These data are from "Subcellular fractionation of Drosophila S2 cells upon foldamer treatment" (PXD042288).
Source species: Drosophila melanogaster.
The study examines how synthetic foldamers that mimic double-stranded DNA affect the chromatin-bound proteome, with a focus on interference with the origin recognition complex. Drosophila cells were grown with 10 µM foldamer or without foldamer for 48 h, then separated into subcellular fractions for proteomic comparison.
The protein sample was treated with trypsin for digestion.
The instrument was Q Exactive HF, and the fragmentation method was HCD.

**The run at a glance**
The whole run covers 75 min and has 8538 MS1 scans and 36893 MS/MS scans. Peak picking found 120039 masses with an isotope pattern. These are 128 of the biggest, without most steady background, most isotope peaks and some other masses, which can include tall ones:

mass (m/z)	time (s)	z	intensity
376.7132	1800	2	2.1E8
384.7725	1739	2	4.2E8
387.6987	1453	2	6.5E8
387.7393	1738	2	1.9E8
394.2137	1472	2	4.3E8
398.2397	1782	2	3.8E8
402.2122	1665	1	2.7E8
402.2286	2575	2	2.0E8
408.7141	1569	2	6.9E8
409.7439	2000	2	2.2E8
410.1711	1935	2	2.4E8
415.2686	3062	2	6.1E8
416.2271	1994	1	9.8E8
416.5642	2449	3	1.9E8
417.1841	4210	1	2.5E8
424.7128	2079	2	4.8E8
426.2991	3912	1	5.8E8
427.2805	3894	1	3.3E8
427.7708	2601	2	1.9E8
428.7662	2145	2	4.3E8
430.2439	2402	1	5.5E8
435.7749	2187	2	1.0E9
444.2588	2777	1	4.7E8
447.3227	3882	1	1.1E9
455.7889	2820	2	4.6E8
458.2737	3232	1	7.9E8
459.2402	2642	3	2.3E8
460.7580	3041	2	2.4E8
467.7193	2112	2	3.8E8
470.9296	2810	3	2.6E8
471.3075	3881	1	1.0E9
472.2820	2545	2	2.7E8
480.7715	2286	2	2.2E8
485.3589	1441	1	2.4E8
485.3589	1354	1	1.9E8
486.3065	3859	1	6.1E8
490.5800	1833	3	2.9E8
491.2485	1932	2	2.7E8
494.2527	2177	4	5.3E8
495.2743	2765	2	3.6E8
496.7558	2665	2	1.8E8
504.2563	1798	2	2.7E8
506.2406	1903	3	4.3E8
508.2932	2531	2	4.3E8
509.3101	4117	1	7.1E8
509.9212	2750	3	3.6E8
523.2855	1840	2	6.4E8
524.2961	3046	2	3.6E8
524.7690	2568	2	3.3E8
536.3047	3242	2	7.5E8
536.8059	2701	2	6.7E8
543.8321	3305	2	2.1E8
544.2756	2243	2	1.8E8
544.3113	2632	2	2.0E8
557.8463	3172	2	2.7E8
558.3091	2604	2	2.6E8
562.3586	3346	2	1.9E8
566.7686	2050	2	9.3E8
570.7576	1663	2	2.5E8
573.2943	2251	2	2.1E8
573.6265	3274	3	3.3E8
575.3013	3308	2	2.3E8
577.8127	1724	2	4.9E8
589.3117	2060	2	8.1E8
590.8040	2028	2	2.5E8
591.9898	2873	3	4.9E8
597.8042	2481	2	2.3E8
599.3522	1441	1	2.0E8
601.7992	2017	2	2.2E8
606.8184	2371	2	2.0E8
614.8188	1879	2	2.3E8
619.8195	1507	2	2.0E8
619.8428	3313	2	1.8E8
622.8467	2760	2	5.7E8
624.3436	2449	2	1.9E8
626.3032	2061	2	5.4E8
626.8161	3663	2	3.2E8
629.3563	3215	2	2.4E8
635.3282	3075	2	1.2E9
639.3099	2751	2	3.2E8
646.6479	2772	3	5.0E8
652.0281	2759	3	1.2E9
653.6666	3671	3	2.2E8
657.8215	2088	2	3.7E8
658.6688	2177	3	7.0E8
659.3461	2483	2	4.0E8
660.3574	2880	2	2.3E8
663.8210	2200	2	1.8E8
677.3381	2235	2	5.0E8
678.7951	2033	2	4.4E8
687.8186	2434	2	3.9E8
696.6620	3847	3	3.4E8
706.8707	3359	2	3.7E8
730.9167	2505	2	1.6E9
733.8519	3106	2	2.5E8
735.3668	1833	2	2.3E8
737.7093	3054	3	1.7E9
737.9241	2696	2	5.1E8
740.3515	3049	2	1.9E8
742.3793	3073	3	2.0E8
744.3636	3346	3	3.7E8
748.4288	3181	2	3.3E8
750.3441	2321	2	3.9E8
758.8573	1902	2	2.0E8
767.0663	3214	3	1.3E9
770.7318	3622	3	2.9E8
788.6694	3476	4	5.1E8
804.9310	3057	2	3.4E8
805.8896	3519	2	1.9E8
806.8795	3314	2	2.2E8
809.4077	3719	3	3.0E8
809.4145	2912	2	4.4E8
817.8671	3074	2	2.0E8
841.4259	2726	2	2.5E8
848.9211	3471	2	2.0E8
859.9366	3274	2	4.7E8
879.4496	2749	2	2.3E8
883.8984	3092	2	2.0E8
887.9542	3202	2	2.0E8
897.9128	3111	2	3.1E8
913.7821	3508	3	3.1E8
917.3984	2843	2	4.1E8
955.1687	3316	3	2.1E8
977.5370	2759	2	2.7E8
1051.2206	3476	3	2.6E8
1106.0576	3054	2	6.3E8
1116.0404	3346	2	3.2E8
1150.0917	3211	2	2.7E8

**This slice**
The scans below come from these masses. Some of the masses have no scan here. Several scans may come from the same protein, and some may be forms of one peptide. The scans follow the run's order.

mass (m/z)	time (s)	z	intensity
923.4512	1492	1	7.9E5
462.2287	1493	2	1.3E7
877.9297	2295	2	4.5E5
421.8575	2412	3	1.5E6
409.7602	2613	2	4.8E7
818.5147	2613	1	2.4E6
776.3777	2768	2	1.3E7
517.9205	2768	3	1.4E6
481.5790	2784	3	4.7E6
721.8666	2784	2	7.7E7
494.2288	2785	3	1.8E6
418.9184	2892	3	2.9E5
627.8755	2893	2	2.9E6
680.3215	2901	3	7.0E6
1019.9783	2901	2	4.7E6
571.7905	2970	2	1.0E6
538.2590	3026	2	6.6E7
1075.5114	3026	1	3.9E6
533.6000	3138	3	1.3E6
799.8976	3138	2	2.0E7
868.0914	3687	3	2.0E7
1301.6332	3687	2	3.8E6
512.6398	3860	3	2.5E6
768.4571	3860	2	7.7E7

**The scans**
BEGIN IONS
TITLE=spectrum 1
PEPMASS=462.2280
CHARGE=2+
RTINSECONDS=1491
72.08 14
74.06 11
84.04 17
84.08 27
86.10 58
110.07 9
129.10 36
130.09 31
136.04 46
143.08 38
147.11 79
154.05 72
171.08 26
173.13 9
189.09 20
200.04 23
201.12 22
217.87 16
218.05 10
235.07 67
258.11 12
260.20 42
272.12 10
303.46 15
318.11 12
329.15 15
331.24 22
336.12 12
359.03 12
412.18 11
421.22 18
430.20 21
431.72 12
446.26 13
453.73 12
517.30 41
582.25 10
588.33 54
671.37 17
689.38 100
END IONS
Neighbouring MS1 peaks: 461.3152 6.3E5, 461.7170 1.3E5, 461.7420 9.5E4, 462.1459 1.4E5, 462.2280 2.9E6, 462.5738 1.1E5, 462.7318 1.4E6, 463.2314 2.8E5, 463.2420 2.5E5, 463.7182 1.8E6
Candidates:
1) SM[Oxidation]TAADAIK, probability 99%
From: E1 ubiquitin-activating enzyme (Uba1, Q8T0L3)
Ion assignments:
* 74.06 = imm T
* 84.08 = imm K-NH3
* 86.10 = imm L/I
* 129.10 = y_1-H2O
* 130.09 = y_1-NH3
* 143.08 = AA internal
* 147.11 = y_1
* 171.08 = b_2-CH4SO
* 235.07 = b_2
* 258.11 = AAD internal
* 260.20 = y_2
* 272.12 = b_3-CH4SO
* 318.11 = b_3-H2O
* 329.15 = AADA internal
* 331.24 = y_3
* 336.12 = b_3
* 446.26 = y_4
* 517.30 = y_5
* 588.33 = y_6
* 671.37 = y_7-H2O
* 689.38 = y_7

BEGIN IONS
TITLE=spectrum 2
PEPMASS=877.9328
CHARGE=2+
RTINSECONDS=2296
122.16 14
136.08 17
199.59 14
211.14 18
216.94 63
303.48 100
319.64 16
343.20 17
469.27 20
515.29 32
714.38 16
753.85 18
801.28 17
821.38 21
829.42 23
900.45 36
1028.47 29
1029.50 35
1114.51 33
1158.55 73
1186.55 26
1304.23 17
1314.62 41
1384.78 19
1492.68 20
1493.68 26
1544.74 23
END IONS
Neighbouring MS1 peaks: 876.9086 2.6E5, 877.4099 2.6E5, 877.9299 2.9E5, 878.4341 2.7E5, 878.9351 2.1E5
Candidates:
1) LPTEGVEEADAQPVGSR, probability 99%
From: E1 ubiquitin-activating enzyme (Uba1, Q8T0L3)
Ion assignments:
* 211.14 = b_2
* 515.29 = y_5
* 714.38 = y_7
* 821.38 = y_16 2+
* 829.42 = y_8
* 900.45 = y_9
* 1029.50 = y_10
* 1158.55 = y_11
* 1314.62 = y_13
* 1544.74 = y_15

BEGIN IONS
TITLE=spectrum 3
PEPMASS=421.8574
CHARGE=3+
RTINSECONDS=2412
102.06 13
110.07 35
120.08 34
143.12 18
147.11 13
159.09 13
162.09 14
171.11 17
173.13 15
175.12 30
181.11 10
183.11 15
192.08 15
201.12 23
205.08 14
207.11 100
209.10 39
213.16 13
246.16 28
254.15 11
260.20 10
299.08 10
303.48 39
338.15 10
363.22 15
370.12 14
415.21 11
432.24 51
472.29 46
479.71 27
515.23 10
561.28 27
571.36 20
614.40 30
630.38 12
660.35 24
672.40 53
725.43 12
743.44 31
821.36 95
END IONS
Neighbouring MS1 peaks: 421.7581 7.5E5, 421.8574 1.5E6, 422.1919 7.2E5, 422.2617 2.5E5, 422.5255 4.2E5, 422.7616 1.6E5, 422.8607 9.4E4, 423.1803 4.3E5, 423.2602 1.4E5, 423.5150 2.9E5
Candidates:
1) SFAHC[+58.0055]VEWAR, probability 90%
From: E1 ubiquitin-activating enzyme (Uba1, Q8T0L3)
Ion assignments:
* 102.06 = imm E
* 110.07 = imm H
* 120.08 = imm F
* 159.09 = imm W
* 175.12 = y_1
* 181.11 = AH-CO internal
* 207.11 = a_2
* 209.10 = AH internal
* 246.16 = y_2
* 299.08 = HC[+58.0055] internal
* 370.12 = AHC[+58.0055] internal
* 415.21 = y_3-NH3
* 432.24 = y_3
* 479.71 = y_7 2+
* 515.23 = y_8 2+
* 561.28 = y_4
* 660.35 = y_5
* 821.36 = y_6

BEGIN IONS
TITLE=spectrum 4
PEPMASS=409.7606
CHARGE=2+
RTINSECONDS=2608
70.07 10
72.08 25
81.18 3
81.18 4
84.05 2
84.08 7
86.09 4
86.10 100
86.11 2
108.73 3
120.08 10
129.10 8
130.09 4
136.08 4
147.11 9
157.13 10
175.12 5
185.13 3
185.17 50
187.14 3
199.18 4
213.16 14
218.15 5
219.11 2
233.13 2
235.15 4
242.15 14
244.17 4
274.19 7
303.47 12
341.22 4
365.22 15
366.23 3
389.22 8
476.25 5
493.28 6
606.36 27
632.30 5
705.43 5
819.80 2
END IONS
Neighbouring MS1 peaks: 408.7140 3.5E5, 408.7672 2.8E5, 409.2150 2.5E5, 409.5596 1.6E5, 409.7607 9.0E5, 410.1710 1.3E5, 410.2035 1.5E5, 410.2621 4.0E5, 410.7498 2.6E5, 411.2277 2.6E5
Candidates:
1) LVLQFAK, probability 99%
From: E1 ubiquitin-activating enzyme (Uba1, Q8T0L3)
Ion assignments:
* 72.08 = imm V
* 84.05 = imm Q-NH3
* 84.08 = imm K-NH3
* 86.10 = imm L/I
* 120.08 = imm F
* 129.10 = y_1-H2O
* 130.09 = y_1-NH3
* 147.11 = y_1
* 185.17 = a_2
* 213.16 = b_2
* 218.15 = y_2
* 219.11 = FA internal
* 242.15 = LQ internal
* 341.22 = VLQ internal
* 365.22 = y_3
* 389.22 = LQF internal
* 476.25 = y_4-NH3
* 493.28 = y_4
* 606.36 = y_5
* 705.43 = y_6

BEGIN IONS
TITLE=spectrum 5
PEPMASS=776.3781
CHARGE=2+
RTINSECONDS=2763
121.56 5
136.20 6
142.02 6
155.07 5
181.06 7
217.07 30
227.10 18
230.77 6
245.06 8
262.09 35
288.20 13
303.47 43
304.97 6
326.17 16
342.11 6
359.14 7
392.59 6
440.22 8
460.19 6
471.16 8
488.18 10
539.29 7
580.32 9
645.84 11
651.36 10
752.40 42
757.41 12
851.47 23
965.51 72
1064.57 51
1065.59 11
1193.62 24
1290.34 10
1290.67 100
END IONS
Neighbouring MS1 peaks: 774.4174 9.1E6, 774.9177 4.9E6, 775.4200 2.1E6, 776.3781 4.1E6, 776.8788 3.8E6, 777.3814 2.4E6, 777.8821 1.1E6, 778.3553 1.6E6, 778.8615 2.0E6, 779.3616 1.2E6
Candidates:
1) M[Oxidation]NPEVNVTAYELR, probability 99%
From: E1 ubiquitin-activating enzyme (Uba1, Q8T0L3)
Ion assignments:
* 227.10 = PE internal
* 245.06 = b_2-NH3
* 262.09 = b_2
* 288.20 = y_2
* 326.17 = PEV internal
* 342.11 = b_3-NH3
* 359.14 = b_3
* 440.22 = NPEV internal
* 471.16 = b_4-NH3
* 488.18 = b_4
* 539.29 = PEVNV internal
* 580.32 = y_4
* 645.84 = y_11 2+
* 752.40 = y_6
* 851.47 = y_7
* 965.51 = y_8
* 1064.57 = y_9
* 1193.62 = y_10
* 1290.67 = y_11

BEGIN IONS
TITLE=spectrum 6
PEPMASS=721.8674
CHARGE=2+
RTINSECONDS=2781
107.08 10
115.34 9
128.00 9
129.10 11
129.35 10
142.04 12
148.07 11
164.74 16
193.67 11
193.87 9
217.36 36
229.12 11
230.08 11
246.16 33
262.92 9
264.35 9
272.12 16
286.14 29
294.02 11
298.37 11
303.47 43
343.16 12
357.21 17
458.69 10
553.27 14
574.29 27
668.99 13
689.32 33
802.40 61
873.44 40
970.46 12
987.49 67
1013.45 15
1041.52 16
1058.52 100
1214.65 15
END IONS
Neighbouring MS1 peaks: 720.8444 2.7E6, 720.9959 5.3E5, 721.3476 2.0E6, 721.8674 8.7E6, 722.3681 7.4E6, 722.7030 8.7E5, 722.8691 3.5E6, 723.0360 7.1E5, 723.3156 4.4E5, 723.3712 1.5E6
Candidates:
1) LDGVANALDNVDAR, probability 99%
From: E1 ubiquitin-activating enzyme (Uba1, Q8T0L3)
Ion assignments:
* 229.12 = b_2
* 230.08 = DN internal
* 246.16 = y_2
* 272.12 = DGV internal
* 286.14 = b_3
* 343.16 = LDN internal
* 689.32 = y_6
* 802.40 = y_7
* 873.44 = y_8
* 970.46 = y_9-NH3
* 987.49 = y_9
* 1058.52 = y_10

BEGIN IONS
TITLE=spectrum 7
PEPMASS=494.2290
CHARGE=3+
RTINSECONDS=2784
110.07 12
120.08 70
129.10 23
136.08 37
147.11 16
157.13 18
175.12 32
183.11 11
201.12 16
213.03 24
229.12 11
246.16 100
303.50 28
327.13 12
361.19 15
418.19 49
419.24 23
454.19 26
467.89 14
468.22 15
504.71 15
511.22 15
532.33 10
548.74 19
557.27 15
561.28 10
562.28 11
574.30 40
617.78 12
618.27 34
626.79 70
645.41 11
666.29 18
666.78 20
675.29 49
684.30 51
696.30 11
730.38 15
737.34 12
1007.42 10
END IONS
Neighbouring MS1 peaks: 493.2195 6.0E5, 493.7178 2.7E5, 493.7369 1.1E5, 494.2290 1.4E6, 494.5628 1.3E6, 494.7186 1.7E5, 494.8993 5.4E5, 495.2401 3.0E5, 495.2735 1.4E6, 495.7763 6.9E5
Candidates:
1) LDGVANALDNVDAR with a calcium ion in place of two protons (+37.947 Da); the site is not settled, probability 90%
From: E1 ubiquitin-activating enzyme (Uba1, Q8T0L3)
Ion assignments:
* 175.12 = y_1
* 201.12 = a_2
* 229.12 = b_2
* 246.16 = y_2
* 361.19 = y_3
* 418.19 = y_12 3+
* 504.71 = y_9-NH3 2+
* 548.74 = y_10 2+
* 557.27 = y_5-NH3
* 574.30 = y_5
* 617.78 = y_12-H2O 2+
* 618.27 = y_12-NH3 2+
* 626.79 = y_12 2+
* 675.29 = y_13-H2O 2+
* 684.30 = y_13 2+
* 1007.42 = y_9-H2O

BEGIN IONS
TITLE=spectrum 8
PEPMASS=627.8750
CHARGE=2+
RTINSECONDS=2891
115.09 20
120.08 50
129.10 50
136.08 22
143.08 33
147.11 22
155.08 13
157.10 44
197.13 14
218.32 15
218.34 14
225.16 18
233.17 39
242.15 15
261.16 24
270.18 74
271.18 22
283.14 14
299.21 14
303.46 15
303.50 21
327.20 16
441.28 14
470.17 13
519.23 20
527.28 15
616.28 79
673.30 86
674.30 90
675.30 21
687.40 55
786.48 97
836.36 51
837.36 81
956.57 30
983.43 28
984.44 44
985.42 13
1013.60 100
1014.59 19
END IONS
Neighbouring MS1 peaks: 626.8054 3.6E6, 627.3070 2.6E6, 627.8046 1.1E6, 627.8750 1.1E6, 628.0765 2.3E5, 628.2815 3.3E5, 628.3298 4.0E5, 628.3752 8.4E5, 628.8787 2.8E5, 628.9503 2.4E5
Candidates:
1) AAVGGIVAQEVLK, probability 99%
From: E1 ubiquitin-activating enzyme (Uba1, Q8T0L3)
Ion assignments:
* 115.09 = a_2
* 129.10 = y_1-H2O
* 143.08 = b_2
* 147.11 = y_1
* 242.15 = b_3
* 270.18 = GIV internal
* 327.20 = VGGI internal
* 441.28 = y_8-H2O 2+
* 687.40 = y_6
* 786.48 = y_7
* 1013.60 = y_10

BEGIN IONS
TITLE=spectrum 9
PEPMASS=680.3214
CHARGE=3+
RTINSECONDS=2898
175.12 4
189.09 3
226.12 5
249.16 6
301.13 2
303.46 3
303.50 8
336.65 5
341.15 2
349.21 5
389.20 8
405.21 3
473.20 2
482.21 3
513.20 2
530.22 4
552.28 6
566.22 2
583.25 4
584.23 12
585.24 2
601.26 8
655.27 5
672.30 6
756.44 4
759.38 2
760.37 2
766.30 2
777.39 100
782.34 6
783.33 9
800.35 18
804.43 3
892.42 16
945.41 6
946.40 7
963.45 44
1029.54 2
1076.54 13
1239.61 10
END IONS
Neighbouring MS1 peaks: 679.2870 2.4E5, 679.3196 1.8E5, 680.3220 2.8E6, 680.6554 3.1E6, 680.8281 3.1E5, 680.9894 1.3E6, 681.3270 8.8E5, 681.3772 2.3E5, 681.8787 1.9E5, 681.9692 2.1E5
Candidates:
1) QSAENAAQYIADPQFTER, probability 99%
From: E1 ubiquitin-activating enzyme (Uba1, Q8T0L3)
Ion assignments:
* 175.12 = y_1
* 226.12 = PQ internal
* 341.15 = DPQ internal
* 389.20 = y_6 2+
* 405.21 = y_3
* 513.20 = b_5-NH3
* 530.22 = b_5
* 552.28 = y_4
* 583.25 = b_6-H2O
* 584.23 = b_6-NH3
* 601.26 = b_6
* 655.27 = b_7-NH3
* 672.30 = b_7
* 759.38 = y_6-H2O
* 760.37 = y_6-NH3
* 777.39 = y_6
* 782.34 = b_8-H2O
* 783.33 = b_8-NH3
* 800.35 = b_8
* 892.42 = y_7
* 945.41 = b_9-H2O
* 946.40 = b_9-NH3
* 963.45 = y_8
* 1076.54 = y_9
* 1239.61 = y_10

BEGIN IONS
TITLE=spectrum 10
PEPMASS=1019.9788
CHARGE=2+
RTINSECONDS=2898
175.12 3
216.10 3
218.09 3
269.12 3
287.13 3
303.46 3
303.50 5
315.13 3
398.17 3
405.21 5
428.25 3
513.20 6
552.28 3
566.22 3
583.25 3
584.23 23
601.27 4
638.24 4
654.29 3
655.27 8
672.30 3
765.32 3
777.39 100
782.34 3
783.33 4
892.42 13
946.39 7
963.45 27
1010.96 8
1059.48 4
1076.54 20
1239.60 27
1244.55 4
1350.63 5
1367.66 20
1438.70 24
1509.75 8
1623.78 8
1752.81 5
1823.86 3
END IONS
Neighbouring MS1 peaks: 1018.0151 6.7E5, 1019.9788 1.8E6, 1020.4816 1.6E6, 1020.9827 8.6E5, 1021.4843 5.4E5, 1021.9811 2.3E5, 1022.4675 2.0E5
The same neutral mass as scan 9, at another charge and at about the same time. The peaks in common include scan 9's y_1, y_3, y_4, y_6, y_7, y_8, y_9 and y_10.
Candidates:
1) QSAENAAQYIADPQFTER, probability 99%
From: E1 ubiquitin-activating enzyme (Uba1, Q8T0L3)
Ion assignments:
* 175.12 = y_1
* 216.10 = b_2
* 269.12 = b_3-H2O
* 287.13 = b_3
* 315.13 = AEN internal
* 398.17 = b_4-H2O
* 405.21 = y_3
* 513.20 = b_5-NH3
* 552.28 = y_4
* 583.25 = b_6-H2O
* 584.23 = b_6-NH3
* 601.27 = b_6
* 654.29 = b_7-H2O
* 655.27 = b_7-NH3
* 672.30 = b_7
* 777.39 = y_6
* 782.34 = b_8-H2O
* 783.33 = b_8-NH3
* 892.42 = y_7
* 946.39 = b_9-NH3
* 963.45 = y_8
* 1010.96 = parent-H2O 2+
* 1059.48 = b_10-NH3
* 1076.54 = y_9
* 1239.60 = y_10
* 1244.55 = b_12-H2O
* 1350.63 = y_11-NH3
* 1367.66 = y_11
* 1438.70 = y_12
* 1509.75 = y_13
* 1623.78 = y_14
* 1752.81 = y_15
* 1823.86 = y_16

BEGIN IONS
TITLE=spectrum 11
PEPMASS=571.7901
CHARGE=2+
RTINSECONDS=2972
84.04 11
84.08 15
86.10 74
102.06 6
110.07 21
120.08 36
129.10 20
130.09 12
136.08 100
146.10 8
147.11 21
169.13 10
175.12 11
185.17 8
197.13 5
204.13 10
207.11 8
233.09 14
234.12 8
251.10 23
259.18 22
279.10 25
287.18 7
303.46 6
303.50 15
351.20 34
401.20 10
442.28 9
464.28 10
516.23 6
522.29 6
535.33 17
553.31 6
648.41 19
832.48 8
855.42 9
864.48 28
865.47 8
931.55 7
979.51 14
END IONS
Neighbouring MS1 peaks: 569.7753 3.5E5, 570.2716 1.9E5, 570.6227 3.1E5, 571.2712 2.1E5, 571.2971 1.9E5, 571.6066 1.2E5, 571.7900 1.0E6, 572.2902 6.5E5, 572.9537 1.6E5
Candidates:
1) YDSQ[Deamidated]IAIFGK, probability 98%
From: E1 ubiquitin-activating enzyme (Uba1, Q8T0L3)
Ion assignments:
* 84.08 = imm K-NH3
* 86.10 = imm L/I
* 120.08 = imm F
* 129.10 = y_1-H2O
* 130.09 = y_1-NH3
* 136.08 = imm Y
* 147.11 = y_1
* 204.13 = y_2
* 251.10 = a_2
* 279.10 = b_2
* 351.20 = y_3
* 401.20 = SQ[Deamidated]IA internal
* 464.28 = y_4
* 535.33 = y_5
* 648.41 = y_6
* 864.48 = y_8
* 979.51 = y_9

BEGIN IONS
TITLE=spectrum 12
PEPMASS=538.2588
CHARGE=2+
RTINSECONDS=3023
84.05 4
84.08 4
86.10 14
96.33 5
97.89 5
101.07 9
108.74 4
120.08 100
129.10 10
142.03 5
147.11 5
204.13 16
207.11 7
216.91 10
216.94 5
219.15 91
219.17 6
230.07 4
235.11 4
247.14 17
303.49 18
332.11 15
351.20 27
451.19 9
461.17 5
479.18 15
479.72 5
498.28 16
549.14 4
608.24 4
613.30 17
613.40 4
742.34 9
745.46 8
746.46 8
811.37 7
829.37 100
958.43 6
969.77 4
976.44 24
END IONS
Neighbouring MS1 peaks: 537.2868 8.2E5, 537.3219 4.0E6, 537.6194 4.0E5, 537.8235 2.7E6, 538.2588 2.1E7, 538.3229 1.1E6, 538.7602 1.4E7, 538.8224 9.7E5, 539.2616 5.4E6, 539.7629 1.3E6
Candidates:
1) VFSEDFFGK, probability 99%
From: E1 ubiquitin-activating enzyme (Uba1, Q8T0L3)
Ion assignments:
* 84.05 = imm E-H2O
* 84.08 = imm K-NH3
* 120.08 = imm F
* 129.10 = y_1-H2O
* 147.11 = y_1
* 204.13 = y_2
* 207.11 = FS-CO internal
* 219.15 = a_2
* 235.11 = FS internal
* 247.14 = b_2
* 332.11 = SED internal
* 351.20 = y_3
* 479.18 = FSED internal
* 479.72 = y_8-H2O 2+
* 498.28 = y_4
* 613.30 = y_5
* 742.34 = y_6
* 811.37 = y_7-H2O
* 829.37 = y_7
* 958.43 = y_8-H2O
* 976.44 = y_8

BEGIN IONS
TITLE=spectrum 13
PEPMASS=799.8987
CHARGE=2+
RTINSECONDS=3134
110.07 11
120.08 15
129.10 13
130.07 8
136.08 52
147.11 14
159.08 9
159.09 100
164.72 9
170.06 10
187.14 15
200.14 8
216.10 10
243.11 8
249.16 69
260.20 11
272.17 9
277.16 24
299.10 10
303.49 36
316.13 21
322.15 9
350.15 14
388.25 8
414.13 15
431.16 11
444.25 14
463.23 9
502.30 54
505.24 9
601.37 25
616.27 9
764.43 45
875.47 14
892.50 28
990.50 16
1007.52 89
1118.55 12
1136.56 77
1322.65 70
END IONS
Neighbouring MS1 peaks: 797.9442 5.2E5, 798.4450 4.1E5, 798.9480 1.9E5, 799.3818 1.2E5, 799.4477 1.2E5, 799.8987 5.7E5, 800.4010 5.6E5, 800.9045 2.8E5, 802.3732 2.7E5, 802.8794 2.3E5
Candidates:
1) LYWEDQYVNQIK, probability 99%
From: E1 ubiquitin-activating enzyme (Uba1, Q8T0L3)
Ion assignments:
* 129.10 = y_1-H2O
* 136.08 = imm Y
* 147.11 = y_1
* 159.09 = imm W
* 243.11 = NQ internal
* 249.16 = a_2
* 260.20 = y_2
* 277.16 = b_2
* 316.13 = WE internal
* 322.15 = YW-CO internal
* 350.15 = YW internal
* 388.25 = y_3
* 431.16 = WED internal
* 463.23 = b_3
* 502.30 = y_4
* 505.24 = QYVN internal
* 601.37 = y_5
* 764.43 = y_6
* 875.47 = y_7-NH3
* 892.50 = y_7
* 990.50 = y_8-NH3
* 1007.52 = y_8
* 1118.55 = y_9-H2O
* 1136.56 = y_9
* 1322.65 = y_10

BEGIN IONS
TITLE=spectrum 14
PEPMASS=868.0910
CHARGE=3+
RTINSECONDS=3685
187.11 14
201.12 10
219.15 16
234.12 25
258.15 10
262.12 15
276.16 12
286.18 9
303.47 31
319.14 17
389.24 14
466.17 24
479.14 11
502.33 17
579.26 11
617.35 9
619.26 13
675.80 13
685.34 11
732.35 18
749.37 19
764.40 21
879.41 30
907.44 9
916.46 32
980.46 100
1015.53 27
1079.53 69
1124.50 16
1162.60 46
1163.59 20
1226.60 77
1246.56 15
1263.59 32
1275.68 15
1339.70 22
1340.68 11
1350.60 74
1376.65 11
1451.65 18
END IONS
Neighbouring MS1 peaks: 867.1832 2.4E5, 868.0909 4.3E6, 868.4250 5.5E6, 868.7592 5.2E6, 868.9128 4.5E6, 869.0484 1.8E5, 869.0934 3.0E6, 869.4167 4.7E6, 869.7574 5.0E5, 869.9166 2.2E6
Candidates:
1) NFGM[Oxidation]LGLGTGNGQIFVTDM[Oxidation]DLIEK, probability 99%
From: E1 ubiquitin-activating enzyme (Uba1, Q8T0L3)
Ion assignments:
* 201.12 = VT internal
* 234.12 = a_2
* 258.15 = y_2-H2O
* 262.12 = b_2
* 276.16 = y_2
* 319.14 = b_3
* 389.24 = y_3
* 466.17 = b_4
* 502.33 = y_4
* 579.26 = b_5
* 617.35 = y_5
* 619.26 = b_6-NH3
* 732.35 = b_7-NH3
* 749.37 = b_7
* 764.40 = y_6
* 879.41 = y_7
* 907.44 = b_9
* 980.46 = y_8
* 1079.53 = y_9
* 1162.60 = y_10-CH4SO
* 1226.60 = y_10
* 1246.56 = b_13-NH3
* 1263.59 = b_13
* 1275.68 = y_11-CH4SO
* 1339.70 = y_11
* 1376.65 = b_14
Apparently also in the isolation window: SVVTPEFEEFFYSR (2+, m/z 868.92): b_2 187.11, b_3 286.18, y_8 1124.50, y_10 1350.60, y_11 1451.65

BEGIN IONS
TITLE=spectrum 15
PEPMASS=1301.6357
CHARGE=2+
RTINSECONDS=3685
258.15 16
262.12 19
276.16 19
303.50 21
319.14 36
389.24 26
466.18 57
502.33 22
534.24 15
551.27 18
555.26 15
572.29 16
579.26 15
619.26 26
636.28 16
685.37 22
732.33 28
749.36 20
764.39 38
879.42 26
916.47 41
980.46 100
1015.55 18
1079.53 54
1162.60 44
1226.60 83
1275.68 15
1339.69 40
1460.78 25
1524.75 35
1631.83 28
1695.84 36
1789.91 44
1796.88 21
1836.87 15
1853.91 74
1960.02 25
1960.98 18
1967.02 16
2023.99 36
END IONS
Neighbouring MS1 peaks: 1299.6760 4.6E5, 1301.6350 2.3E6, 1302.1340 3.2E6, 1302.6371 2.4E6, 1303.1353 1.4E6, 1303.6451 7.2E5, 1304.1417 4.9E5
Same neutral mass as scan 14, at another charge and at about the same time. The peaks in common include that scan's y_3, y_4, y_6, y_7, y_8, y_9, y_10 and y_11.
Candidates:
1) NFGM[Oxidation]LGLGTGNGQIFVTDM[Oxidation]DLIEK, probability 99%
From: E1 ubiquitin-activating enzyme (Uba1, Q8T0L3)
Ion assignments:
* 258.15 = y_2-H2O
* 262.12 = b_2
* 276.16 = y_2
* 319.14 = b_3
* 389.24 = y_3
* 466.18 = b_4
* 502.33 = y_4
* 551.27 = a_5
* 572.29 = b_6-CH4SO
* 579.26 = b_5
* 619.26 = b_6-NH3
* 636.28 = b_6
* 685.37 = b_7-CH4SO
* 732.33 = b_7-NH3
* 749.36 = b_7
* 764.39 = y_6
* 879.42 = y_7
* 916.47 = y_8-CH4SO
* 980.46 = y_8
* 1079.53 = y_9
* 1162.60 = y_10-CH4SO
* 1226.60 = y_10
* 1275.68 = y_11-CH4SO
* 1339.69 = y_11
* 1524.75 = y_13
* 1631.83 = y_15-CH4SO
* 1695.84 = y_15
* 1789.91 = y_17-CH4SO
* 1796.88 = y_16
* 1836.87 = y_17-NH3
* 1853.91 = y_17
* 2023.99 = y_19

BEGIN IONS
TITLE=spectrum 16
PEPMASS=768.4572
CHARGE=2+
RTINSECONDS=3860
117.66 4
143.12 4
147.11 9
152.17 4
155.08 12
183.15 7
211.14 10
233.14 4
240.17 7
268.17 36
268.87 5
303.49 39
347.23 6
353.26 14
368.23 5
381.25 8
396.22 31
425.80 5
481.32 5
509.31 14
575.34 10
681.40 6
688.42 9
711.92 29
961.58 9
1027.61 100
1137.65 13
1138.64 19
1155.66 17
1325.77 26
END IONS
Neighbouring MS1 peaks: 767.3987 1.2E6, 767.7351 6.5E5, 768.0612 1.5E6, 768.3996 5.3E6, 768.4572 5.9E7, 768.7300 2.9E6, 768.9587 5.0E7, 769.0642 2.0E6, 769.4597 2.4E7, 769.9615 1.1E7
Candidates:
1) LPGIQPLEILDSIK, probability 99%
From: E1 ubiquitin-activating enzyme (Uba1, Q8T0L3)
Ion assignments:
* 147.11 = y_1
* 155.08 = PG internal
* 183.15 = a_2
* 211.14 = b_2
* 240.17 = a_3
* 268.17 = b_3
* 347.23 = y_3
* 353.26 = a_4
* 381.25 = b_4
* 396.22 = PGIQ internal
* 481.32 = a_5
* 509.31 = b_5
* 575.34 = y_5
* 688.42 = y_6
* 711.92 = y_13 2+
* 961.58 = b_9
* 1027.61 = y_9
* 1137.65 = y_10-H2O
* 1138.64 = y_10-NH3
* 1155.66 = y_10
* 1325.77 = y_12

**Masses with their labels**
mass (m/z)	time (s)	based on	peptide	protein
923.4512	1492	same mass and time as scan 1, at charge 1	SM[Oxidation]TAADAIK	Uba1
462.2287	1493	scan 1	SM[Oxidation]TAADAIK	Uba1
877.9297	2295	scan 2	LPTEGVEEADAQPVGSR	Uba1
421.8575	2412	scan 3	SFAHC[+58.0055]VEWAR	Uba1
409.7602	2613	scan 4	LVLQFAK	Uba1
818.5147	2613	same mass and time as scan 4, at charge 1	LVLQFAK	Uba1
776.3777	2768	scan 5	M[Oxidation]NPEVNVTAYELR	Uba1
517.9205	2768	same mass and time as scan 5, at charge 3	M[Oxidation]NPEVNVTAYELR	Uba1
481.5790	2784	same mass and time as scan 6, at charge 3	LDGVANALDNVDAR	Uba1
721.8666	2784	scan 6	LDGVANALDNVDAR	Uba1
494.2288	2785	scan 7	LDGVANALDNVDAR + a calcium ion in place of two protons (+37.947 Da) (site open)	Uba1
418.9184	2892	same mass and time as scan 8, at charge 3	AAVGGIVAQEVLK	Uba1
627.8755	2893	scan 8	AAVGGIVAQEVLK	Uba1
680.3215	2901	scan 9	QSAENAAQYIADPQFTER	Uba1
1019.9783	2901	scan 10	QSAENAAQYIADPQFTER	Uba1
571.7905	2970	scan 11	YDSQ[Deamidated]IAIFGK	Uba1
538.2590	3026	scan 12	VFSEDFFGK	Uba1
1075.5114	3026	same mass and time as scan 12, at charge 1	VFSEDFFGK	Uba1
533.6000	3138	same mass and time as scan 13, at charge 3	LYWEDQYVNQIK	Uba1
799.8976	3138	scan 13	LYWEDQYVNQIK	Uba1
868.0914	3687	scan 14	NFGM[Oxidation]LGLGTGNGQIFVTDM[Oxidation]DLIEK	Uba1
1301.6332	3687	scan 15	NFGM[Oxidation]LGLGTGNGQIFVTDM[Oxidation]DLIEK	Uba1
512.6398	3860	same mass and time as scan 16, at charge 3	LPGIQPLEILDSIK	Uba1
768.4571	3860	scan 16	LPGIQPLEILDSIK	Uba1

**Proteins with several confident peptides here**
- Scans 1, 2, 3, 4, 5, 6, 7, 8, 9, 10, 11, 12, 13, 14, 15 and 16: 13 peptides of E1 ubiquitin-activating enzyme (Uba1, Q8T0L3). These scans cover residues 520-526, 537-549, 570-596, 622-645, 664-672, 674-686, 694-716, 793-810, 814-827 and 837-858 of its 1191 residues.